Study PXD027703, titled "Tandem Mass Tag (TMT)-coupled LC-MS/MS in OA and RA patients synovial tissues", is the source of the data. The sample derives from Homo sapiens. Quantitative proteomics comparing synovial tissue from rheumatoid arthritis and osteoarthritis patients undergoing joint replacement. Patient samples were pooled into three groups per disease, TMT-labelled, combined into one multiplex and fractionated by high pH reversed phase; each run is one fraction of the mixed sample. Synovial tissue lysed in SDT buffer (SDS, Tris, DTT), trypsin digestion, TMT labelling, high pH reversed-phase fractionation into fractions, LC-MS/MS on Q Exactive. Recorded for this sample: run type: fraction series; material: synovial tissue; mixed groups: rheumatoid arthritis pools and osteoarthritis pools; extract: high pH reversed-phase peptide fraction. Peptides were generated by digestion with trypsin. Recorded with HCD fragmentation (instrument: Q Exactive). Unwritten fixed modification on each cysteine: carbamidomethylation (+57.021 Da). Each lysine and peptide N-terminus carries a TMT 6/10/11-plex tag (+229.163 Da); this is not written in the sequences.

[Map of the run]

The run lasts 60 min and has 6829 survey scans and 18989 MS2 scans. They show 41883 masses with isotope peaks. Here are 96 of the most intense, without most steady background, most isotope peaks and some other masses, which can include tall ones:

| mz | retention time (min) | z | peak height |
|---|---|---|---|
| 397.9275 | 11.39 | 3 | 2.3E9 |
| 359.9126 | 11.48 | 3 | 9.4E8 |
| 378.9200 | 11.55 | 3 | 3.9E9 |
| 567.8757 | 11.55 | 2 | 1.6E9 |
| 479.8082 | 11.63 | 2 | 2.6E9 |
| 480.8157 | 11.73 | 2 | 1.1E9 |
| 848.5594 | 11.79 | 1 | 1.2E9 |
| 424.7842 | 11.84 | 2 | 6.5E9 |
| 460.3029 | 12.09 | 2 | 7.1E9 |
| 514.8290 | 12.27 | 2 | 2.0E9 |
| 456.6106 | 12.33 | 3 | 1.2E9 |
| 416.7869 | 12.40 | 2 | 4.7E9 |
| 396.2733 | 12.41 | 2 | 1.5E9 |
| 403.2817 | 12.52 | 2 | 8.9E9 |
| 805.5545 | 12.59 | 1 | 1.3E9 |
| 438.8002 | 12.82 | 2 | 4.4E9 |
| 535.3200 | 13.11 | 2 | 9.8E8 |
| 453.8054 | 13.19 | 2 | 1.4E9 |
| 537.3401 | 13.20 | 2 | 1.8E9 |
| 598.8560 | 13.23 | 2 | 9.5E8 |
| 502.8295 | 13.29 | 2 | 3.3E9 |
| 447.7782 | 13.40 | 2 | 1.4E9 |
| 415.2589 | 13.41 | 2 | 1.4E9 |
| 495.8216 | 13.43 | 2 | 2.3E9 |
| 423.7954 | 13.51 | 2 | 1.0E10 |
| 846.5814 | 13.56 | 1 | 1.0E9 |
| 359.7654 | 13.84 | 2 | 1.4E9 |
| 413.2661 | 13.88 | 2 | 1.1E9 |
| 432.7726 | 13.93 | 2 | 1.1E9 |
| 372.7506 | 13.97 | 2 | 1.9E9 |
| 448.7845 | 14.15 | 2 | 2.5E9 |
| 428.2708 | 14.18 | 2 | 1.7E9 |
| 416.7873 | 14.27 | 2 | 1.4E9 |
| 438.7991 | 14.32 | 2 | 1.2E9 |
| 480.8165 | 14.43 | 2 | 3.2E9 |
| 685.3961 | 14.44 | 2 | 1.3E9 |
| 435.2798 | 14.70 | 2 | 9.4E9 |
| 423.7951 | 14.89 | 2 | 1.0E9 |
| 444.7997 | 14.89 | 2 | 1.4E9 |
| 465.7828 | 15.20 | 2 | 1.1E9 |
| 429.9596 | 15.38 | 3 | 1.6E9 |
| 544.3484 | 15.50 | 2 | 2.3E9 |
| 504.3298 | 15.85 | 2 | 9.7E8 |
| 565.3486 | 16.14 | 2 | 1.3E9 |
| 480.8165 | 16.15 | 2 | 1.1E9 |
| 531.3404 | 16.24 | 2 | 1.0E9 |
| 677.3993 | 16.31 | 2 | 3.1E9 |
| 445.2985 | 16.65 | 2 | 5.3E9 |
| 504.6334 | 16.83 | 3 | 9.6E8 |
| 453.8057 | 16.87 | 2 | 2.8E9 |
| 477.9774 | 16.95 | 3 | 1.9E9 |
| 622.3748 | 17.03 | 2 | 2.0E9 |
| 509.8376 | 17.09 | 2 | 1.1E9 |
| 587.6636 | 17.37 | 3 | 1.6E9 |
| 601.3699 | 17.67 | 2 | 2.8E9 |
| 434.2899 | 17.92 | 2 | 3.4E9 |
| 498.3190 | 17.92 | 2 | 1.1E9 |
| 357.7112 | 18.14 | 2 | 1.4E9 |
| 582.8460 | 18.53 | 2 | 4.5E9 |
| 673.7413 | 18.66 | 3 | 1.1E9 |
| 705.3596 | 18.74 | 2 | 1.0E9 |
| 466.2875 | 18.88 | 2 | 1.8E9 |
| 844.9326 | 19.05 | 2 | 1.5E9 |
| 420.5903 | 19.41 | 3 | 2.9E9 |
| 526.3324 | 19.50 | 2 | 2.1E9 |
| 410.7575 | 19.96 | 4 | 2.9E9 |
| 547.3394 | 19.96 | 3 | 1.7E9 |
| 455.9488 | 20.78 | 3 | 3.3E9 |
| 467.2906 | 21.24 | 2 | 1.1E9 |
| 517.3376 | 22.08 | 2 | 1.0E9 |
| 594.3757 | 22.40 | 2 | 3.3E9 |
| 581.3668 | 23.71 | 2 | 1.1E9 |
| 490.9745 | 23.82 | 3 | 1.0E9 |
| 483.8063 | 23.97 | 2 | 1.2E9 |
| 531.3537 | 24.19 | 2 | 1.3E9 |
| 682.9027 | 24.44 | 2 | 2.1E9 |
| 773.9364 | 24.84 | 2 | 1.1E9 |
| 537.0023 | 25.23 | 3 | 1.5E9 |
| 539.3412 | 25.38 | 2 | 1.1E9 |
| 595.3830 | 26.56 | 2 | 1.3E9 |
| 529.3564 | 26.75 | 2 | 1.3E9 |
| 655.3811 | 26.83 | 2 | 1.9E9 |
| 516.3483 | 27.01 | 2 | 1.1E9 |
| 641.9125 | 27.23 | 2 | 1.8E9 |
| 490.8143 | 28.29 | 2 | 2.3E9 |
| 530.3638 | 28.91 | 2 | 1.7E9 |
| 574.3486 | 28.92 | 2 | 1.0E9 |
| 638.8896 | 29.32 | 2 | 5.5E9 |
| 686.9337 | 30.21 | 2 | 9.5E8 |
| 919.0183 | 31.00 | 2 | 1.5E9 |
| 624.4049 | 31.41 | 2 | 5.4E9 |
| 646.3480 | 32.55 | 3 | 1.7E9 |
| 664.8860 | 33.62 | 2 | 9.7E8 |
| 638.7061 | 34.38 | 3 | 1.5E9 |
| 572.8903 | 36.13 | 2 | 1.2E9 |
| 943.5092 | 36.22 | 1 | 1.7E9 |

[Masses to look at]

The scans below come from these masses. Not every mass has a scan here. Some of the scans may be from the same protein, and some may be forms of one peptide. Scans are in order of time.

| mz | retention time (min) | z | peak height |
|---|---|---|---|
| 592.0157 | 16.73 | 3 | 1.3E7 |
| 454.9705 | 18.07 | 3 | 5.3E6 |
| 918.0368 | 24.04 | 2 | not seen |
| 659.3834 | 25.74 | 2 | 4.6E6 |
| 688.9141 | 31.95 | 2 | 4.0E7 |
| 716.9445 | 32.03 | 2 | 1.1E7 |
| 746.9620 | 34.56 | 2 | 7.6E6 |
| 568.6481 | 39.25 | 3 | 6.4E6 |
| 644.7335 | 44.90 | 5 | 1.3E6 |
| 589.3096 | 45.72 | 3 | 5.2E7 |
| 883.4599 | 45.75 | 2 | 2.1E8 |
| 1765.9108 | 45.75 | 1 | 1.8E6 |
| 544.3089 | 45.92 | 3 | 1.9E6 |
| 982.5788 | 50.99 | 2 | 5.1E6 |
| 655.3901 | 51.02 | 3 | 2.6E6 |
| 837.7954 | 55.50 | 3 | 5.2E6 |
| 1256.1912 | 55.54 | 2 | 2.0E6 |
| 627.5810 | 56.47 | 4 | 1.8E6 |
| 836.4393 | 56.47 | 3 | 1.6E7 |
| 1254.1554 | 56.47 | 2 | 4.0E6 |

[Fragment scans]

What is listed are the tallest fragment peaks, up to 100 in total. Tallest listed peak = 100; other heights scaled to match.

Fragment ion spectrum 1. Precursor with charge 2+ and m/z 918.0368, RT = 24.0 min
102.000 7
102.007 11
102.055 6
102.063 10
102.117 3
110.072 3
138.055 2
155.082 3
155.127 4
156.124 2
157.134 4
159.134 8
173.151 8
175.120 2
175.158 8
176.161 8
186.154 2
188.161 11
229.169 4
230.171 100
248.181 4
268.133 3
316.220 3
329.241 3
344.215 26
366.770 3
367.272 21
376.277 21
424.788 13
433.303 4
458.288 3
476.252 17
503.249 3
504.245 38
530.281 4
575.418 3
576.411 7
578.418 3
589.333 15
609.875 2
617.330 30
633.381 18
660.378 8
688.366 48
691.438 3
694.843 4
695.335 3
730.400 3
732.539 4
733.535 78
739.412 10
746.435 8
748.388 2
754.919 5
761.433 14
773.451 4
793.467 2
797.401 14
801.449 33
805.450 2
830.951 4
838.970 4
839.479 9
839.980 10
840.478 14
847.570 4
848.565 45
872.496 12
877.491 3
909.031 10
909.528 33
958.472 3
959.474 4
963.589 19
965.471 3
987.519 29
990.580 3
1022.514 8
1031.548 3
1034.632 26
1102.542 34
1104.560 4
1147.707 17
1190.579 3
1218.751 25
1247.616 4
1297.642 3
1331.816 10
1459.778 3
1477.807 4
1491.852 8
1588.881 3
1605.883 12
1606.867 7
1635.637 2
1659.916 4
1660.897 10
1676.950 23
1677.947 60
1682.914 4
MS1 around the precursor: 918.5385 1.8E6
Candidate peptides: {"NCLALADDKK": "99%"}
Source protein: Core histone macro-H2A.1 (MACROH2A1, O75367)
Peaks accounted for:
- cleaved tag, 230.171
- y2, 733.535
- b4, 688.366
- y3, 848.565
- b2, 504.245
- b8, 1102.542
- precursor-NH3++, 909.528
- b5, 801.449
- b3, 617.330
- b7, 987.519
- y5, 1034.632
- b1, 344.215
- y7, 1218.751
- y1, 376.277
- y4, 963.589
- y6, 1147.707
- a2, 476.252
- a3, 589.333
- b6, 872.496
- precursor-H2O++, 909.031
- y8, 1331.816
- y9++, 746.435
- y9, 1491.852
- a5, 773.451
- a1, 316.220
- b9++, 730.400
- b9, 1459.778
- y7++, 609.875

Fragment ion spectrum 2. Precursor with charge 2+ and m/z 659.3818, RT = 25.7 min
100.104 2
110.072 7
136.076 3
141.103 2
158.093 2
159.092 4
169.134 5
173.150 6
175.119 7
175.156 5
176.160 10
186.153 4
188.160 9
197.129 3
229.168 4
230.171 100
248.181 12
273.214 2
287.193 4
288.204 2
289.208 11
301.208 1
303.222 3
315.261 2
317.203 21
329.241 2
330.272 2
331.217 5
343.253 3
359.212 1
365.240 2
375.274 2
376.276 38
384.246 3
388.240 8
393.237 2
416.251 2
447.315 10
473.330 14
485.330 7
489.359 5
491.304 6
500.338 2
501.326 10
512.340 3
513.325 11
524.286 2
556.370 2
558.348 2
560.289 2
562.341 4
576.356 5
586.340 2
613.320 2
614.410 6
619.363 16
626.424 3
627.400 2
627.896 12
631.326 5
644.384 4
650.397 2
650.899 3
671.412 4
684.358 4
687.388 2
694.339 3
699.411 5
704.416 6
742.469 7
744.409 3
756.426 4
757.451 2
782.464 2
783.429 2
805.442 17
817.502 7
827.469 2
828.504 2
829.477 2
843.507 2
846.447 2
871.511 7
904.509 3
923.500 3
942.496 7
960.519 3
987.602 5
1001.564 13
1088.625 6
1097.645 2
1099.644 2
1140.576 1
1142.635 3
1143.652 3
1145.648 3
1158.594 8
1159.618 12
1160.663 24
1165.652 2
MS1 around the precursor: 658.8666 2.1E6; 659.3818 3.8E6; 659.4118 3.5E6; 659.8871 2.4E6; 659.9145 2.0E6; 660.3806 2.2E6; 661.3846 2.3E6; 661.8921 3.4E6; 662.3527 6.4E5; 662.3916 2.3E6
Candidate peptides: {"SPVWGADK": "99%"}
Source protein: Core histone macro-H2A.1 (MACROH2A1, O75367)
Peaks accounted for:
- cleaved tag, 230.171
- y1, 376.276
- b1, 317.203
- y5, 805.442
- y4, 619.363
- y7, 1001.564
- b3, 513.325
- a1, 289.208
- a3, 485.330
- b7, 942.496
- y2, 491.304
- b4, 699.411
- b5, 756.426
- y3, 562.341
- a4, 671.412
- immonium W, 159.092
- y6, 904.509
- b6, 827.469

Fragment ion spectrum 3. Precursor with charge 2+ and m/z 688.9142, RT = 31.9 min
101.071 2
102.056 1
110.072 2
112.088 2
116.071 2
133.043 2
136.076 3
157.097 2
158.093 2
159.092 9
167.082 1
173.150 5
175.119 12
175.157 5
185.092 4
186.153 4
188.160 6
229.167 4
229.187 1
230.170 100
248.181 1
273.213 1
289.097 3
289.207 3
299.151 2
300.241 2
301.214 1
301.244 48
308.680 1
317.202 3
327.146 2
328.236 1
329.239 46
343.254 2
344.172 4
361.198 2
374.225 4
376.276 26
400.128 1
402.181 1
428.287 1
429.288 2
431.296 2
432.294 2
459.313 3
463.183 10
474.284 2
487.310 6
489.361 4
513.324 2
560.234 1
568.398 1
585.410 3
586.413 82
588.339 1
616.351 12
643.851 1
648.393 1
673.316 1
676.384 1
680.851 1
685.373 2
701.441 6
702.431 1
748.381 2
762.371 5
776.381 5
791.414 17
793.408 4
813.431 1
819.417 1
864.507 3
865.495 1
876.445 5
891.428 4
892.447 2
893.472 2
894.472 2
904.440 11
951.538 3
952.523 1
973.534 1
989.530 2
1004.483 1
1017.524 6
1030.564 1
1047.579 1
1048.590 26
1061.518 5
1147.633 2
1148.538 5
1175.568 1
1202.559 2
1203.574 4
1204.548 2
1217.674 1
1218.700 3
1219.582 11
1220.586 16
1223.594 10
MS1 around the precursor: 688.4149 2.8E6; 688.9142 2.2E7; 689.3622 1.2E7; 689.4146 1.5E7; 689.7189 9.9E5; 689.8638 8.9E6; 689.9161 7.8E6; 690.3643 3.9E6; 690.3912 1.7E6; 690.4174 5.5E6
Candidate peptides: {"VPSYDPLK": "99%"}
Source protein: 5'-nucleotidase (NT5E, P21589)
Peaks accounted for:
- cleaved tag, 230.170
- y3, 586.413
- a1, 301.244
- b1, 329.239
- y1, 376.276
- y7, 1048.590
- b5, 791.414
- int PSYD, 463.183
- y4, 701.441
- int PS, 185.092
- y2, 489.361
- y6, 951.538
- immonium Y, 136.076
- y5, 864.507
- int PS-CO, 157.097
- b3, 513.324
- int PSYDP, 560.234
- int PSYDPL, 673.316
- a4, 648.393
- b4, 676.384
- int PS-H2O, 167.082

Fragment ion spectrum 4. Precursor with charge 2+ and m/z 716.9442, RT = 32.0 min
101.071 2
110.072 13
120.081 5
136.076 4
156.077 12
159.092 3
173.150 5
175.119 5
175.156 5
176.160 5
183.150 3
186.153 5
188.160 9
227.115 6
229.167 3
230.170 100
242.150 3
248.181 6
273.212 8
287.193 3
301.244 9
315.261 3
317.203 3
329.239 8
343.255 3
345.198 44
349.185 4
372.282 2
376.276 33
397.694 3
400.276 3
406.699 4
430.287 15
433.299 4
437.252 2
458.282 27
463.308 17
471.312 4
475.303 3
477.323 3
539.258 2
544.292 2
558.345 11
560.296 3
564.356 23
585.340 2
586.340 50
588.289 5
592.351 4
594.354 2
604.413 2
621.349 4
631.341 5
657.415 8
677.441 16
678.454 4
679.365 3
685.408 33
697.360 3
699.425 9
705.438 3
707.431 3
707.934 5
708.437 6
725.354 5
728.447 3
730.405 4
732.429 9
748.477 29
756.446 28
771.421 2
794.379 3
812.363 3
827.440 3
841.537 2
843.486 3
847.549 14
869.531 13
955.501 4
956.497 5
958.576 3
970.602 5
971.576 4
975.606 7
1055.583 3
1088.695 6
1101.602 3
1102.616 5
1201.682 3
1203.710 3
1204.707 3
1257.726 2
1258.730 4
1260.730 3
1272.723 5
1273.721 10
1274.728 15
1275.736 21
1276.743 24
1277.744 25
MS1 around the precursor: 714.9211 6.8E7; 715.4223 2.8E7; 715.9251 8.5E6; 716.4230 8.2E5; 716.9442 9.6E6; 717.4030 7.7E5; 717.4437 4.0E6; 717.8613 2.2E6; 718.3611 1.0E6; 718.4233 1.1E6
Candidate peptides: {"N[Deamidated]LQVALTSK": "99%"}
Source protein: Collagen alpha-3(VI) chain (COL6A3, P12111)
Peaks accounted for:
- cleaved tag, 230.170
- b3, 586.340
- b1, 345.198
- b4, 685.408
- y1, 376.276
- y5, 748.477
- b5, 756.446
- b2, 458.282
- y3, 564.356
- y2, 463.308
- y4, 677.441
- a2, 430.287
- y6, 847.549
- b6, 869.531
- a3, 558.345
- a4, 657.415
- y7, 975.606
- y8, 1088.695
- precursor-NH3++, 708.437
- precursor-H2O++, 707.934
- y7-NH3, 958.576
- a1, 317.203
- int LQ, 242.150
- a5, 728.447
- a6, 841.537
- immonium Q, 101.071

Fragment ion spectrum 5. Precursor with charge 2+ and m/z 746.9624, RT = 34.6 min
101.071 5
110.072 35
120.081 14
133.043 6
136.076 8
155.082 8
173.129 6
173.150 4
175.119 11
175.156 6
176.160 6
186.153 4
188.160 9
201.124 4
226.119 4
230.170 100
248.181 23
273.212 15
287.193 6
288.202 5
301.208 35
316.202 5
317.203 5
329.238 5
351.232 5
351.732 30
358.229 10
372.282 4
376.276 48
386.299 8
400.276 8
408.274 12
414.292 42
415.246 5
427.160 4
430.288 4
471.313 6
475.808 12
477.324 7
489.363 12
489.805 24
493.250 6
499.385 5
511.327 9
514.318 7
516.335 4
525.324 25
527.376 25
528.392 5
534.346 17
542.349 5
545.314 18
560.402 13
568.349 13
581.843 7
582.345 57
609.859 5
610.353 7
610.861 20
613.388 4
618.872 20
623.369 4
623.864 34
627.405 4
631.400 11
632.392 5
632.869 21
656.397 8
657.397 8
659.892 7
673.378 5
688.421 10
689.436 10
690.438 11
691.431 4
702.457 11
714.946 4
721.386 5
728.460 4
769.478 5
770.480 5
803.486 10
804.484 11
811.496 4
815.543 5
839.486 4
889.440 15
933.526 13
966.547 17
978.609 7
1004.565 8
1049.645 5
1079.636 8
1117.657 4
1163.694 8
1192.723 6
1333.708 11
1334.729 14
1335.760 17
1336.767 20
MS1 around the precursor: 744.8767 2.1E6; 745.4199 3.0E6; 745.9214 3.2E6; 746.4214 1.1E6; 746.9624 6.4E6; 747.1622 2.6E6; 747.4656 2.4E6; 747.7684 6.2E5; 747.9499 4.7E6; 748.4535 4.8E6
Candidate peptides: {"ALIYNEALK": "99%"}
Source protein: Protein S100-A6 (S100A6, P06703)
Peaks accounted for:
- cleaved tag, 230.170
- y1, 376.276
- b2, 414.292
- b1, 301.208
- b3, 527.376
- y6, 966.547
- a1, 273.212
- b6, 933.526
- y3, 560.402
- y2, 489.363
- b5, 804.484
- b4, 690.438
- y5, 803.486
- y4, 689.436
- immonium Y, 136.076
- b7, 1004.565
- a2, 386.299
- y7, 1079.636
- y8, 1192.723
- a3, 499.385
- b8, 1117.657

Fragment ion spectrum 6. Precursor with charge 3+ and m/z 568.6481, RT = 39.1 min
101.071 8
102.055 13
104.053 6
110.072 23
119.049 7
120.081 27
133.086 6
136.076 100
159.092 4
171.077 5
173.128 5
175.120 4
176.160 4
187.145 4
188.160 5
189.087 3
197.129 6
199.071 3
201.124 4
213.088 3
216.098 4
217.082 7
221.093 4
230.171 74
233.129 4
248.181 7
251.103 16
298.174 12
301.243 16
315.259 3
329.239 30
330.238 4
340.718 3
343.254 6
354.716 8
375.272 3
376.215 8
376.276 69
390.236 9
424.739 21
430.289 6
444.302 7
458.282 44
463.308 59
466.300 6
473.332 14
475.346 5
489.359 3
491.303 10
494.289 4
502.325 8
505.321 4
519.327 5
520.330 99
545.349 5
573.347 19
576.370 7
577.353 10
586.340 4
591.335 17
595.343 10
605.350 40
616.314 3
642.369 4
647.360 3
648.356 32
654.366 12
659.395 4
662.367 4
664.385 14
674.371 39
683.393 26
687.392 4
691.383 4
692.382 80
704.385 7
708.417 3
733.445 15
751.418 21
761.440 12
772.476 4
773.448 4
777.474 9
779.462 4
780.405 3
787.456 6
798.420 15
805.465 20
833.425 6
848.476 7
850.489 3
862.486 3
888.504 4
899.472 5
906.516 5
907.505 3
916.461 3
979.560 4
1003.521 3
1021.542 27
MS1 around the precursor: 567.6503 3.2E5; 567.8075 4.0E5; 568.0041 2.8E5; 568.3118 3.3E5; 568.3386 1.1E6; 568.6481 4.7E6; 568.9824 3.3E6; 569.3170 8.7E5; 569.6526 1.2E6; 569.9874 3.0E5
Candidate peptides: {"VEFSLTDYGSK": "99%"}
Source protein: Collagen alpha-3(VI) chain (COL6A3, P12111)
Peaks accounted for:
- immonium Y, 136.076
- y3, 520.330
- b4, 692.382
- cleaved tag, 230.171
- y1, 376.276
- y2, 463.308
- b2, 458.282
- b3, 605.350
- b4-H2O, 674.371
- b1, 329.239
- b7, 1021.542
- immonium F, 120.081
- y4, 683.393
- b5, 805.465
- a1, 301.243
- y5, 798.420
- a4, 664.385
- immonium E, 102.055
- a3, 577.353
- a5, 777.474
- y3-H2O, 502.325
- int TD, 217.082
- b5-H2O, 787.456
- a2, 430.289
- y6, 899.472
- int SL-CO, 173.128
- b6, 906.516
- b6-H2O, 888.504
- int YG, 221.093
- int SL, 201.124
- y5-H2O, 780.405
- int TD-CO, 189.087
- int TD-H2O, 199.071

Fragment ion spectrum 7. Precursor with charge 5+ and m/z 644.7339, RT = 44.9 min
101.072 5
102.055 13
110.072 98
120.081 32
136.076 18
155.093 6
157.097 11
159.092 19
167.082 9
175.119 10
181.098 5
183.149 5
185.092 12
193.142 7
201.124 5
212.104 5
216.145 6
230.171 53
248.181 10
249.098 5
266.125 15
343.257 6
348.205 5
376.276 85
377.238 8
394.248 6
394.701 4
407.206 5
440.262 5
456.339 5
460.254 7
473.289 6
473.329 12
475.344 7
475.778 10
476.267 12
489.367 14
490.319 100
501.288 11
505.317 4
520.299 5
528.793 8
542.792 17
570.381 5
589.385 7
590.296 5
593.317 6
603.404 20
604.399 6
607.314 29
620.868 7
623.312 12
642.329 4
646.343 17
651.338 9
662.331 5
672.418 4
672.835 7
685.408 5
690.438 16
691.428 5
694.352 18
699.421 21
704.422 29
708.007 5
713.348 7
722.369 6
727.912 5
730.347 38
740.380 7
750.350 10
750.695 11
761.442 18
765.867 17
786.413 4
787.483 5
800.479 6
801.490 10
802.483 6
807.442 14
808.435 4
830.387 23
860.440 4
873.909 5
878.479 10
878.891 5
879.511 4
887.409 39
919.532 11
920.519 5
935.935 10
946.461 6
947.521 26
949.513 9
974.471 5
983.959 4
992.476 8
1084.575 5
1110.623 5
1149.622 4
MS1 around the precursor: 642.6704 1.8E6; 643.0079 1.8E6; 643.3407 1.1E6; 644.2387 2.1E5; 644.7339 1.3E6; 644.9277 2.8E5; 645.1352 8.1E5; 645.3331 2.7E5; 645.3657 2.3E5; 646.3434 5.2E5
Candidate peptides: {"FIVDGWHEMDAENPLHQPSPSLNK": "99%"}
Source protein: Hydroxyacyl-coenzyme A dehydrogenase, mitochondrial (HADH, Q16836)
Peaks accounted for:
- b2, 490.319
- immonium H, 110.072
- y1, 376.276
- cleaved tag, 230.171
- b13++, 887.409
- b10++, 730.347
- immonium F, 120.081
- b4, 704.422
- b8++, 607.314
- b6, 947.521
- b12++, 830.387
- y3, 603.404
- immonium W, 159.092
- b5, 761.442
- b11++, 765.867
- b7++, 542.792
- y4, 690.438
- int HQ, 266.125
- immonium E, 102.055
- int PS, 185.092
- int PS-CO, 157.097
- b14++, 935.935
- int PS-H2O, 167.082
- b15++, 992.476
- b1, 377.238
- b9++, 672.835
- y5++, 394.248
- y2-NH3, 473.289
- y5, 787.483
- immonium Q, 101.072
- b13-NH3++, 878.891
- b7, 1084.575
- int NP, 212.104
- int PLH, 348.205
- int SL, 201.124
- y4-H2O, 672.418
- b15-NH3++, 983.959

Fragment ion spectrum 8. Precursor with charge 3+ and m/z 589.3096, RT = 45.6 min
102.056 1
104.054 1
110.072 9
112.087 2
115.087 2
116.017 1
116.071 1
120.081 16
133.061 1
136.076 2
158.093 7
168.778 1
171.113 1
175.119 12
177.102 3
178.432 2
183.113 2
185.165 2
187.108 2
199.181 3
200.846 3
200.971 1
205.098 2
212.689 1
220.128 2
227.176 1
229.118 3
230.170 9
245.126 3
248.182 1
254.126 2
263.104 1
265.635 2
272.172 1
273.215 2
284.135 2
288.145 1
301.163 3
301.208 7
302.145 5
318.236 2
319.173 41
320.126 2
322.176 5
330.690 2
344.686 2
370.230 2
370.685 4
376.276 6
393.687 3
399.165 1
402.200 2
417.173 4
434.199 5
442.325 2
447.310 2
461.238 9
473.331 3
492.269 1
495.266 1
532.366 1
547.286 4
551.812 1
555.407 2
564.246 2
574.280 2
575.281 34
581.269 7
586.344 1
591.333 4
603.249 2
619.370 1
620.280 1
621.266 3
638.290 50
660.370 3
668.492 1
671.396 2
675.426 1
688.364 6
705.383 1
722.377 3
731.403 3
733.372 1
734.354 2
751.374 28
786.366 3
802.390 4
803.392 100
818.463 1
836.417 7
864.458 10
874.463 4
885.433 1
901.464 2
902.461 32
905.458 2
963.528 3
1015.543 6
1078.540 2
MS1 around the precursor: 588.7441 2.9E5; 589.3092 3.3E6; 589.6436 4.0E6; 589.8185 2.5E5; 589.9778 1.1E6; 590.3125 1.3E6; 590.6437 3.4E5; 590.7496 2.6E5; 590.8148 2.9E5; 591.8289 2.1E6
Candidate peptides: {"ACNLDVILGFDGSR": "99%"}
Source protein: Collagen alpha-3(VI) chain (COL6A3, P12111)
Peaks accounted for:
- b5, 803.392
- y6, 638.290
- y3, 319.173
- b3, 575.281
- b6, 902.461
- y7, 751.374
- immonium F, 120.081
- y1, 175.119
- y8, 864.458
- b2, 461.238
- cleaved tag, 230.170
- y5, 581.269
- b1, 301.208
- y1-NH3, 158.093
- b4, 688.364
- b7, 1015.543
- y4, 434.199
- y3-NH3, 302.145
- a3, 547.286
- y4-NH3, 417.173
- a6, 874.463
- y6-NH3, 621.266
- b5-NH3, 786.366
- int IL-CO, 199.181
- y9, 963.528
- a4, 660.370
- int GF-CO, 177.102
- y3-H2O, 301.163
- int LD, 229.118
- y2-NH3, 245.126
- immonium R-NH3, 112.087
- int GFD, 320.126
- a1, 273.215
- y7-NH3, 734.354
- int GF, 205.098
- y5-NH3, 564.246
- int FD, 263.104
- int LG, 171.113
- b6-NH3, 885.433
- int IL, 227.176
- y6-H2O, 620.280

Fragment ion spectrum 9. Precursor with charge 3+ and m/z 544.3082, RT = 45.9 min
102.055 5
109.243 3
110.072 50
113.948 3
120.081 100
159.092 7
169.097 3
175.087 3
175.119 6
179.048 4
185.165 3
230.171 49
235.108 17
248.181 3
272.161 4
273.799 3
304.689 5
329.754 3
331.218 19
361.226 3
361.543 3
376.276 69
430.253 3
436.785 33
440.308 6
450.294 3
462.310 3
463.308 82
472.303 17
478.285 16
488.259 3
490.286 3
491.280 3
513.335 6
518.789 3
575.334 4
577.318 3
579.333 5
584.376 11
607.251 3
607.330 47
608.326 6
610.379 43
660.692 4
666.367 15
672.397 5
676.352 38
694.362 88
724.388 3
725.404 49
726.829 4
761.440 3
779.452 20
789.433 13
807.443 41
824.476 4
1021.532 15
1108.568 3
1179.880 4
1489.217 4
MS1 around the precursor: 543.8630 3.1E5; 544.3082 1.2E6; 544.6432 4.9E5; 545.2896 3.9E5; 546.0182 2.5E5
Candidate peptides: {"TFESLVDFSK": "99%"}
Source protein: Hydroxyacyl-coenzyme A dehydrogenase, mitochondrial (HADH, Q16836)
Peaks accounted for:
- immonium F, 120.081
- b4, 694.362
- y2, 463.308
- y1, 376.276
- y4, 725.404
- cleaved tag, 230.171
- b3, 607.330
- y3, 610.379
- b5, 807.443
- b4-H2O, 676.352
- a5, 779.452
- b1, 331.218
- int FS, 235.108
- b2, 478.285
- b7, 1021.532
- a4, 666.367
- b5-H2O, 789.433
- immonium E, 102.055
- a3, 579.333
- y5, 824.476
- a2, 450.294
- y8++, 577.318

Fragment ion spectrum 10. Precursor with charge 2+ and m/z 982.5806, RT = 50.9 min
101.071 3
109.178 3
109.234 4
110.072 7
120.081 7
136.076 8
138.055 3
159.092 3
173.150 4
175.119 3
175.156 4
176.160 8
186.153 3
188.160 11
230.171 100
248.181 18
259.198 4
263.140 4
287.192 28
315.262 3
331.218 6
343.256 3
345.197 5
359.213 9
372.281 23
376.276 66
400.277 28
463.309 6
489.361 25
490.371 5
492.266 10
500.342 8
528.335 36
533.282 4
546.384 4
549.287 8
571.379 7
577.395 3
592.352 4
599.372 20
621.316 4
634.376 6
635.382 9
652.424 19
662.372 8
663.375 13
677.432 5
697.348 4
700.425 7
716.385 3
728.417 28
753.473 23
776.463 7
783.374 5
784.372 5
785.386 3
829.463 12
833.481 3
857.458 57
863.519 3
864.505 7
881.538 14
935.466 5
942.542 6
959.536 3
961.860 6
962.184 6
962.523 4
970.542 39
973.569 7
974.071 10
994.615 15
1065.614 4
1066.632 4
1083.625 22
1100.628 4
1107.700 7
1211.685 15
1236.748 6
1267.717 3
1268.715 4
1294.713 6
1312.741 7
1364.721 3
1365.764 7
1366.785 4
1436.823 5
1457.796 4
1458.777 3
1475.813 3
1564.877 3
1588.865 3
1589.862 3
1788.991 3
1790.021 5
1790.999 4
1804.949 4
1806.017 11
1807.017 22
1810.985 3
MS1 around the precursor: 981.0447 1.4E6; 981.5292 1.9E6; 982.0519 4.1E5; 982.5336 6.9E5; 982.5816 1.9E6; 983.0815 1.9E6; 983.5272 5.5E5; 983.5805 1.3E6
Candidate peptides: {"GIQAEEILQTYLK": "99%"}
Source protein: Guanylate-binding protein 1 (GBP1, P32455) (or a close relative)
Peaks accounted for:
- cleaved tag, 230.171
- y1, 376.276
- b6, 857.458
- b7, 970.542
- b3, 528.335
- b5, 728.417
- b2, 400.277
- b1, 287.192
- y2, 489.361
- y4, 753.473
- a2, 372.281
- b8, 1083.625
- b4, 599.372
- y3, 652.424
- y6, 994.615
- b9, 1211.685
- y5, 881.538
- a6, 829.463
- precursor-NH3++, 974.071
- immonium Y, 136.076
- a3, 500.342
- precursor-H2O++, 973.569
- a5, 700.425
- b10, 1312.741
- y7, 1107.700
- y5-NH3, 864.505
- a4, 571.379
- b10-H2O, 1294.713
- y8, 1236.748
- a7, 942.542
- y10, 1436.823
- b11-H2O, 1457.796
- a1, 259.198
- b8-H2O, 1065.614
- y11, 1564.877
- y5-H2O, 863.519
- b11-NH3, 1458.777
- immonium Q, 101.071

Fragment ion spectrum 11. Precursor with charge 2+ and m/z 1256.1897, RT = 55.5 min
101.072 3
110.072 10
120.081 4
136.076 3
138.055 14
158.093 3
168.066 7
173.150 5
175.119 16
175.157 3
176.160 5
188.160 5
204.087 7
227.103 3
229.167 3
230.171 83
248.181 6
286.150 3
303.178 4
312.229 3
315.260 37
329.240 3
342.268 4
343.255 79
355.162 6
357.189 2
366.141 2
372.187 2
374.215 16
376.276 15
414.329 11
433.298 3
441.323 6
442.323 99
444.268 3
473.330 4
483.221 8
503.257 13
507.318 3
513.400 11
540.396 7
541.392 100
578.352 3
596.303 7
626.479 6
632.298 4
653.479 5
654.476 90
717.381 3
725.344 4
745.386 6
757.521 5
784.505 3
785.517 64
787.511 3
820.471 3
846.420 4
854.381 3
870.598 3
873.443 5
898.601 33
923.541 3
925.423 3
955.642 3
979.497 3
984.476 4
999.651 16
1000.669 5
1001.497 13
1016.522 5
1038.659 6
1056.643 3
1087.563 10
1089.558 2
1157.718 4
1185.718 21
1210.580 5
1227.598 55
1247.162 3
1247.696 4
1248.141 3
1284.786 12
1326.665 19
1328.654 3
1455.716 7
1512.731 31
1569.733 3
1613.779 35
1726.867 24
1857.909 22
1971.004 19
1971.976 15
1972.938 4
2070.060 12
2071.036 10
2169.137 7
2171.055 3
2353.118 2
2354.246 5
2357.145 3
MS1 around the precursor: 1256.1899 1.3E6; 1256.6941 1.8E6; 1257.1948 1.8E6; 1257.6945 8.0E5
Candidate peptides: {"IVVLMLTGEVPEQQLEEAQR": "99%"}
Source protein: Collagen alpha-3(VI) chain (COL6A3, P12111)
Peaks accounted for:
- b3, 541.392
- b2, 442.323
- b4, 654.476
- cleaved tag, 230.171
- b1, 343.255
- b5, 785.517
- y10, 1227.598
- a1, 315.260
- y14, 1613.779
- b6, 898.601
- y13, 1512.731
- y15, 1726.867
- y16, 1857.909
- b9, 1185.718
- y11, 1326.665
- y17, 1971.004
- y1, 175.119
- y3, 374.215
- b7, 999.651
- y4, 503.257
- y8, 1001.497
- y18, 2070.060
- b10, 1284.786
- a2, 414.329
- a3, 513.400
- int PEQQ, 483.221
- y19, 2169.137
- y12, 1455.716
- int PEQQL, 596.303
- int PEQ, 355.162
- a4, 626.479
- y6, 745.386
- b8-H2O, 1038.659
- a5, 757.521
- y10-NH3, 1210.580
- y7, 873.443
- y5, 632.298
- y8-NH3, 984.476
- int PEQQLE, 725.344
- y2, 303.178
- a9, 1157.718
- int PE, 227.103
- y1-NH3, 158.093
- int VVL, 312.229
- immonium Q, 101.072
- y2-NH3, 286.150
- y3-NH3, 357.189

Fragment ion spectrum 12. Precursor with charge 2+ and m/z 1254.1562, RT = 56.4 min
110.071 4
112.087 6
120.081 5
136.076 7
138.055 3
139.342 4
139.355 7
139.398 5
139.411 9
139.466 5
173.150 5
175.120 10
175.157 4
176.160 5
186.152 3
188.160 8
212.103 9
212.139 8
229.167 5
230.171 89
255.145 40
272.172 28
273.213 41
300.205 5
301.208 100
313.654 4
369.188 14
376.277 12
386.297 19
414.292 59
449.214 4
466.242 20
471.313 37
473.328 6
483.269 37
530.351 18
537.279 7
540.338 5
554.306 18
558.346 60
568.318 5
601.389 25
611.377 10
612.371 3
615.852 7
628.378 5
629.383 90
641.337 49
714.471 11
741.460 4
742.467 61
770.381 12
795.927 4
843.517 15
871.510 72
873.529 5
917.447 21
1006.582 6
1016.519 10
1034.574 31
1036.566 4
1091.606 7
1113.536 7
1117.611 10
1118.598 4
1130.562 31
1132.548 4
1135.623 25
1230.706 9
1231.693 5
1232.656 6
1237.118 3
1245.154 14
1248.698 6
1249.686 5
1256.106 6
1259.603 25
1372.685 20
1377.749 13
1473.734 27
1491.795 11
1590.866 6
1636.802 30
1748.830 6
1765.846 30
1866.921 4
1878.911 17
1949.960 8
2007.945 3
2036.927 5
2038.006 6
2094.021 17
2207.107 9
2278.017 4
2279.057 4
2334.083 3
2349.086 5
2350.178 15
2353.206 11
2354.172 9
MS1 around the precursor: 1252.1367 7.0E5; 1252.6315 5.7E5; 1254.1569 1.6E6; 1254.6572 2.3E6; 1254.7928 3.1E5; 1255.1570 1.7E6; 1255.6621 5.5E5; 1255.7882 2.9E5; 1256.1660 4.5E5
Candidate peptides: {"ALGSAIEYTIENVFESAPNPR": "99%"}
Source protein: Collagen alpha-3(VI) chain (COL6A3, P12111)
Peaks accounted for:
- b1, 301.208
- b5, 629.383
- cleaved tag, 230.171
- b7, 871.510
- b6, 742.467
- b4, 558.346
- b2, 414.292
- y6, 641.337
- a1, 273.213
- y2-NH3, 255.145
- b3, 471.313
- y4, 483.269
- y10, 1130.562
- b8, 1034.574
- y14, 1636.802
- y15, 1765.846
- y2, 272.172
- y13, 1473.734
- a5, 601.389
- y11, 1259.603
- b9, 1135.623
- y8, 917.447
- y4-NH3, 466.242
- y12, 1372.685
- a2, 386.297
- y5, 554.306
- a4, 530.351
- y16, 1878.911
- y19, 2094.021
- a7, 843.517
- precursor-H2O++, 1245.154
- y3-NH3, 369.188
- b11, 1377.749
- y7, 770.381
- a6, 714.471
- b12, 1491.795
- y9, 1016.519
- b5-H2O, 611.377
- y1, 175.120
- b9-H2O, 1117.611
- y20, 2207.107
- b10-H2O, 1230.706
- int PN, 212.103
- y17, 1949.960
- immonium Y, 136.076
- y5-NH3, 537.279
- y10-NH3, 1113.536
- immonium R-NH3, 112.087
- b10, 1248.698
- y15-NH3, 1748.830
- a8, 1006.582
- b13, 1590.866
- b4-H2O, 540.338
- immonium F, 120.081

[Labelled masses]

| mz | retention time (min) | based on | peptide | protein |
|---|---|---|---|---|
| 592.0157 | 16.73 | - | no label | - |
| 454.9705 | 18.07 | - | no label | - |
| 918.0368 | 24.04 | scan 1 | NCLALADDKK | MACROH2A1 |
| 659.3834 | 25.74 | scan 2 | SPVWGADK | MACROH2A1 |
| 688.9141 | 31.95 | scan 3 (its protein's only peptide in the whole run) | VPSYDPLK | NT5E (rests on one peptide) |
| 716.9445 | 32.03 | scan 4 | N[Deamidated]LQVALTSK | COL6A3 |
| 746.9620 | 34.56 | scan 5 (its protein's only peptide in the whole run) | ALIYNEALK | S100A6 (rests on one peptide) |
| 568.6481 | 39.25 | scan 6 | VEFSLTDYGSK | COL6A3 |
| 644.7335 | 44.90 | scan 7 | FIVDGWHEMDAENPLHQPSPSLNK | HADH |
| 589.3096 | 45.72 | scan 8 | ACNLDVILGFDGSR | COL6A3 |
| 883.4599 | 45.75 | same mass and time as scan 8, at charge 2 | ACNLDVILGFDGSR | COL6A3 |
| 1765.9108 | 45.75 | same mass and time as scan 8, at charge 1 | ACNLDVILGFDGSR | COL6A3 |
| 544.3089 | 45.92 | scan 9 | TFESLVDFSK | HADH |
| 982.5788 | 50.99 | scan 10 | GIQAEEILQTYLK | GBP1 (or a close relative) |
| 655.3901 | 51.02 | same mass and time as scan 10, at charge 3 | GIQAEEILQTYLK | GBP1 (or a close relative) |
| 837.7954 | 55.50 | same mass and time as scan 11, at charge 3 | IVVLMLTGEVPEQQLEEAQR | COL6A3 |
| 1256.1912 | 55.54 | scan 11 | IVVLMLTGEVPEQQLEEAQR | COL6A3 |
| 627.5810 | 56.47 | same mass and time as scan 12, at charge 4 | ALGSAIEYTIENVFESAPNPR | COL6A3 |
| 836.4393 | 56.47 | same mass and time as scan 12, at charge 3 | ALGSAIEYTIENVFESAPNPR | COL6A3 |
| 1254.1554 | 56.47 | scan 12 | ALGSAIEYTIENVFESAPNPR | COL6A3 |

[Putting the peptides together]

- Scans 1 and 2: 2 peptides of Core histone macro-H2A.1 (MACROH2A1, O75367). These scans cover residues 275-282 and 293-302 of its 369 residues.
- Scans 4, 6, 8, 11 and 12: 5 peptides of Collagen alpha-3(VI) chain (COL6A3, P12111). These scans cover residues 1834-1847, 2475-2483, 2685-2695, 2714-2734 and 2738-2757 of its 3177 residues.
- Scans 7 and 9: 2 peptides of Hydroxyacyl-coenzyme A dehydrogenase, mitochondrial (HADH, Q16836). These scans cover residues 193-202 and 272-295 of its 314 residues.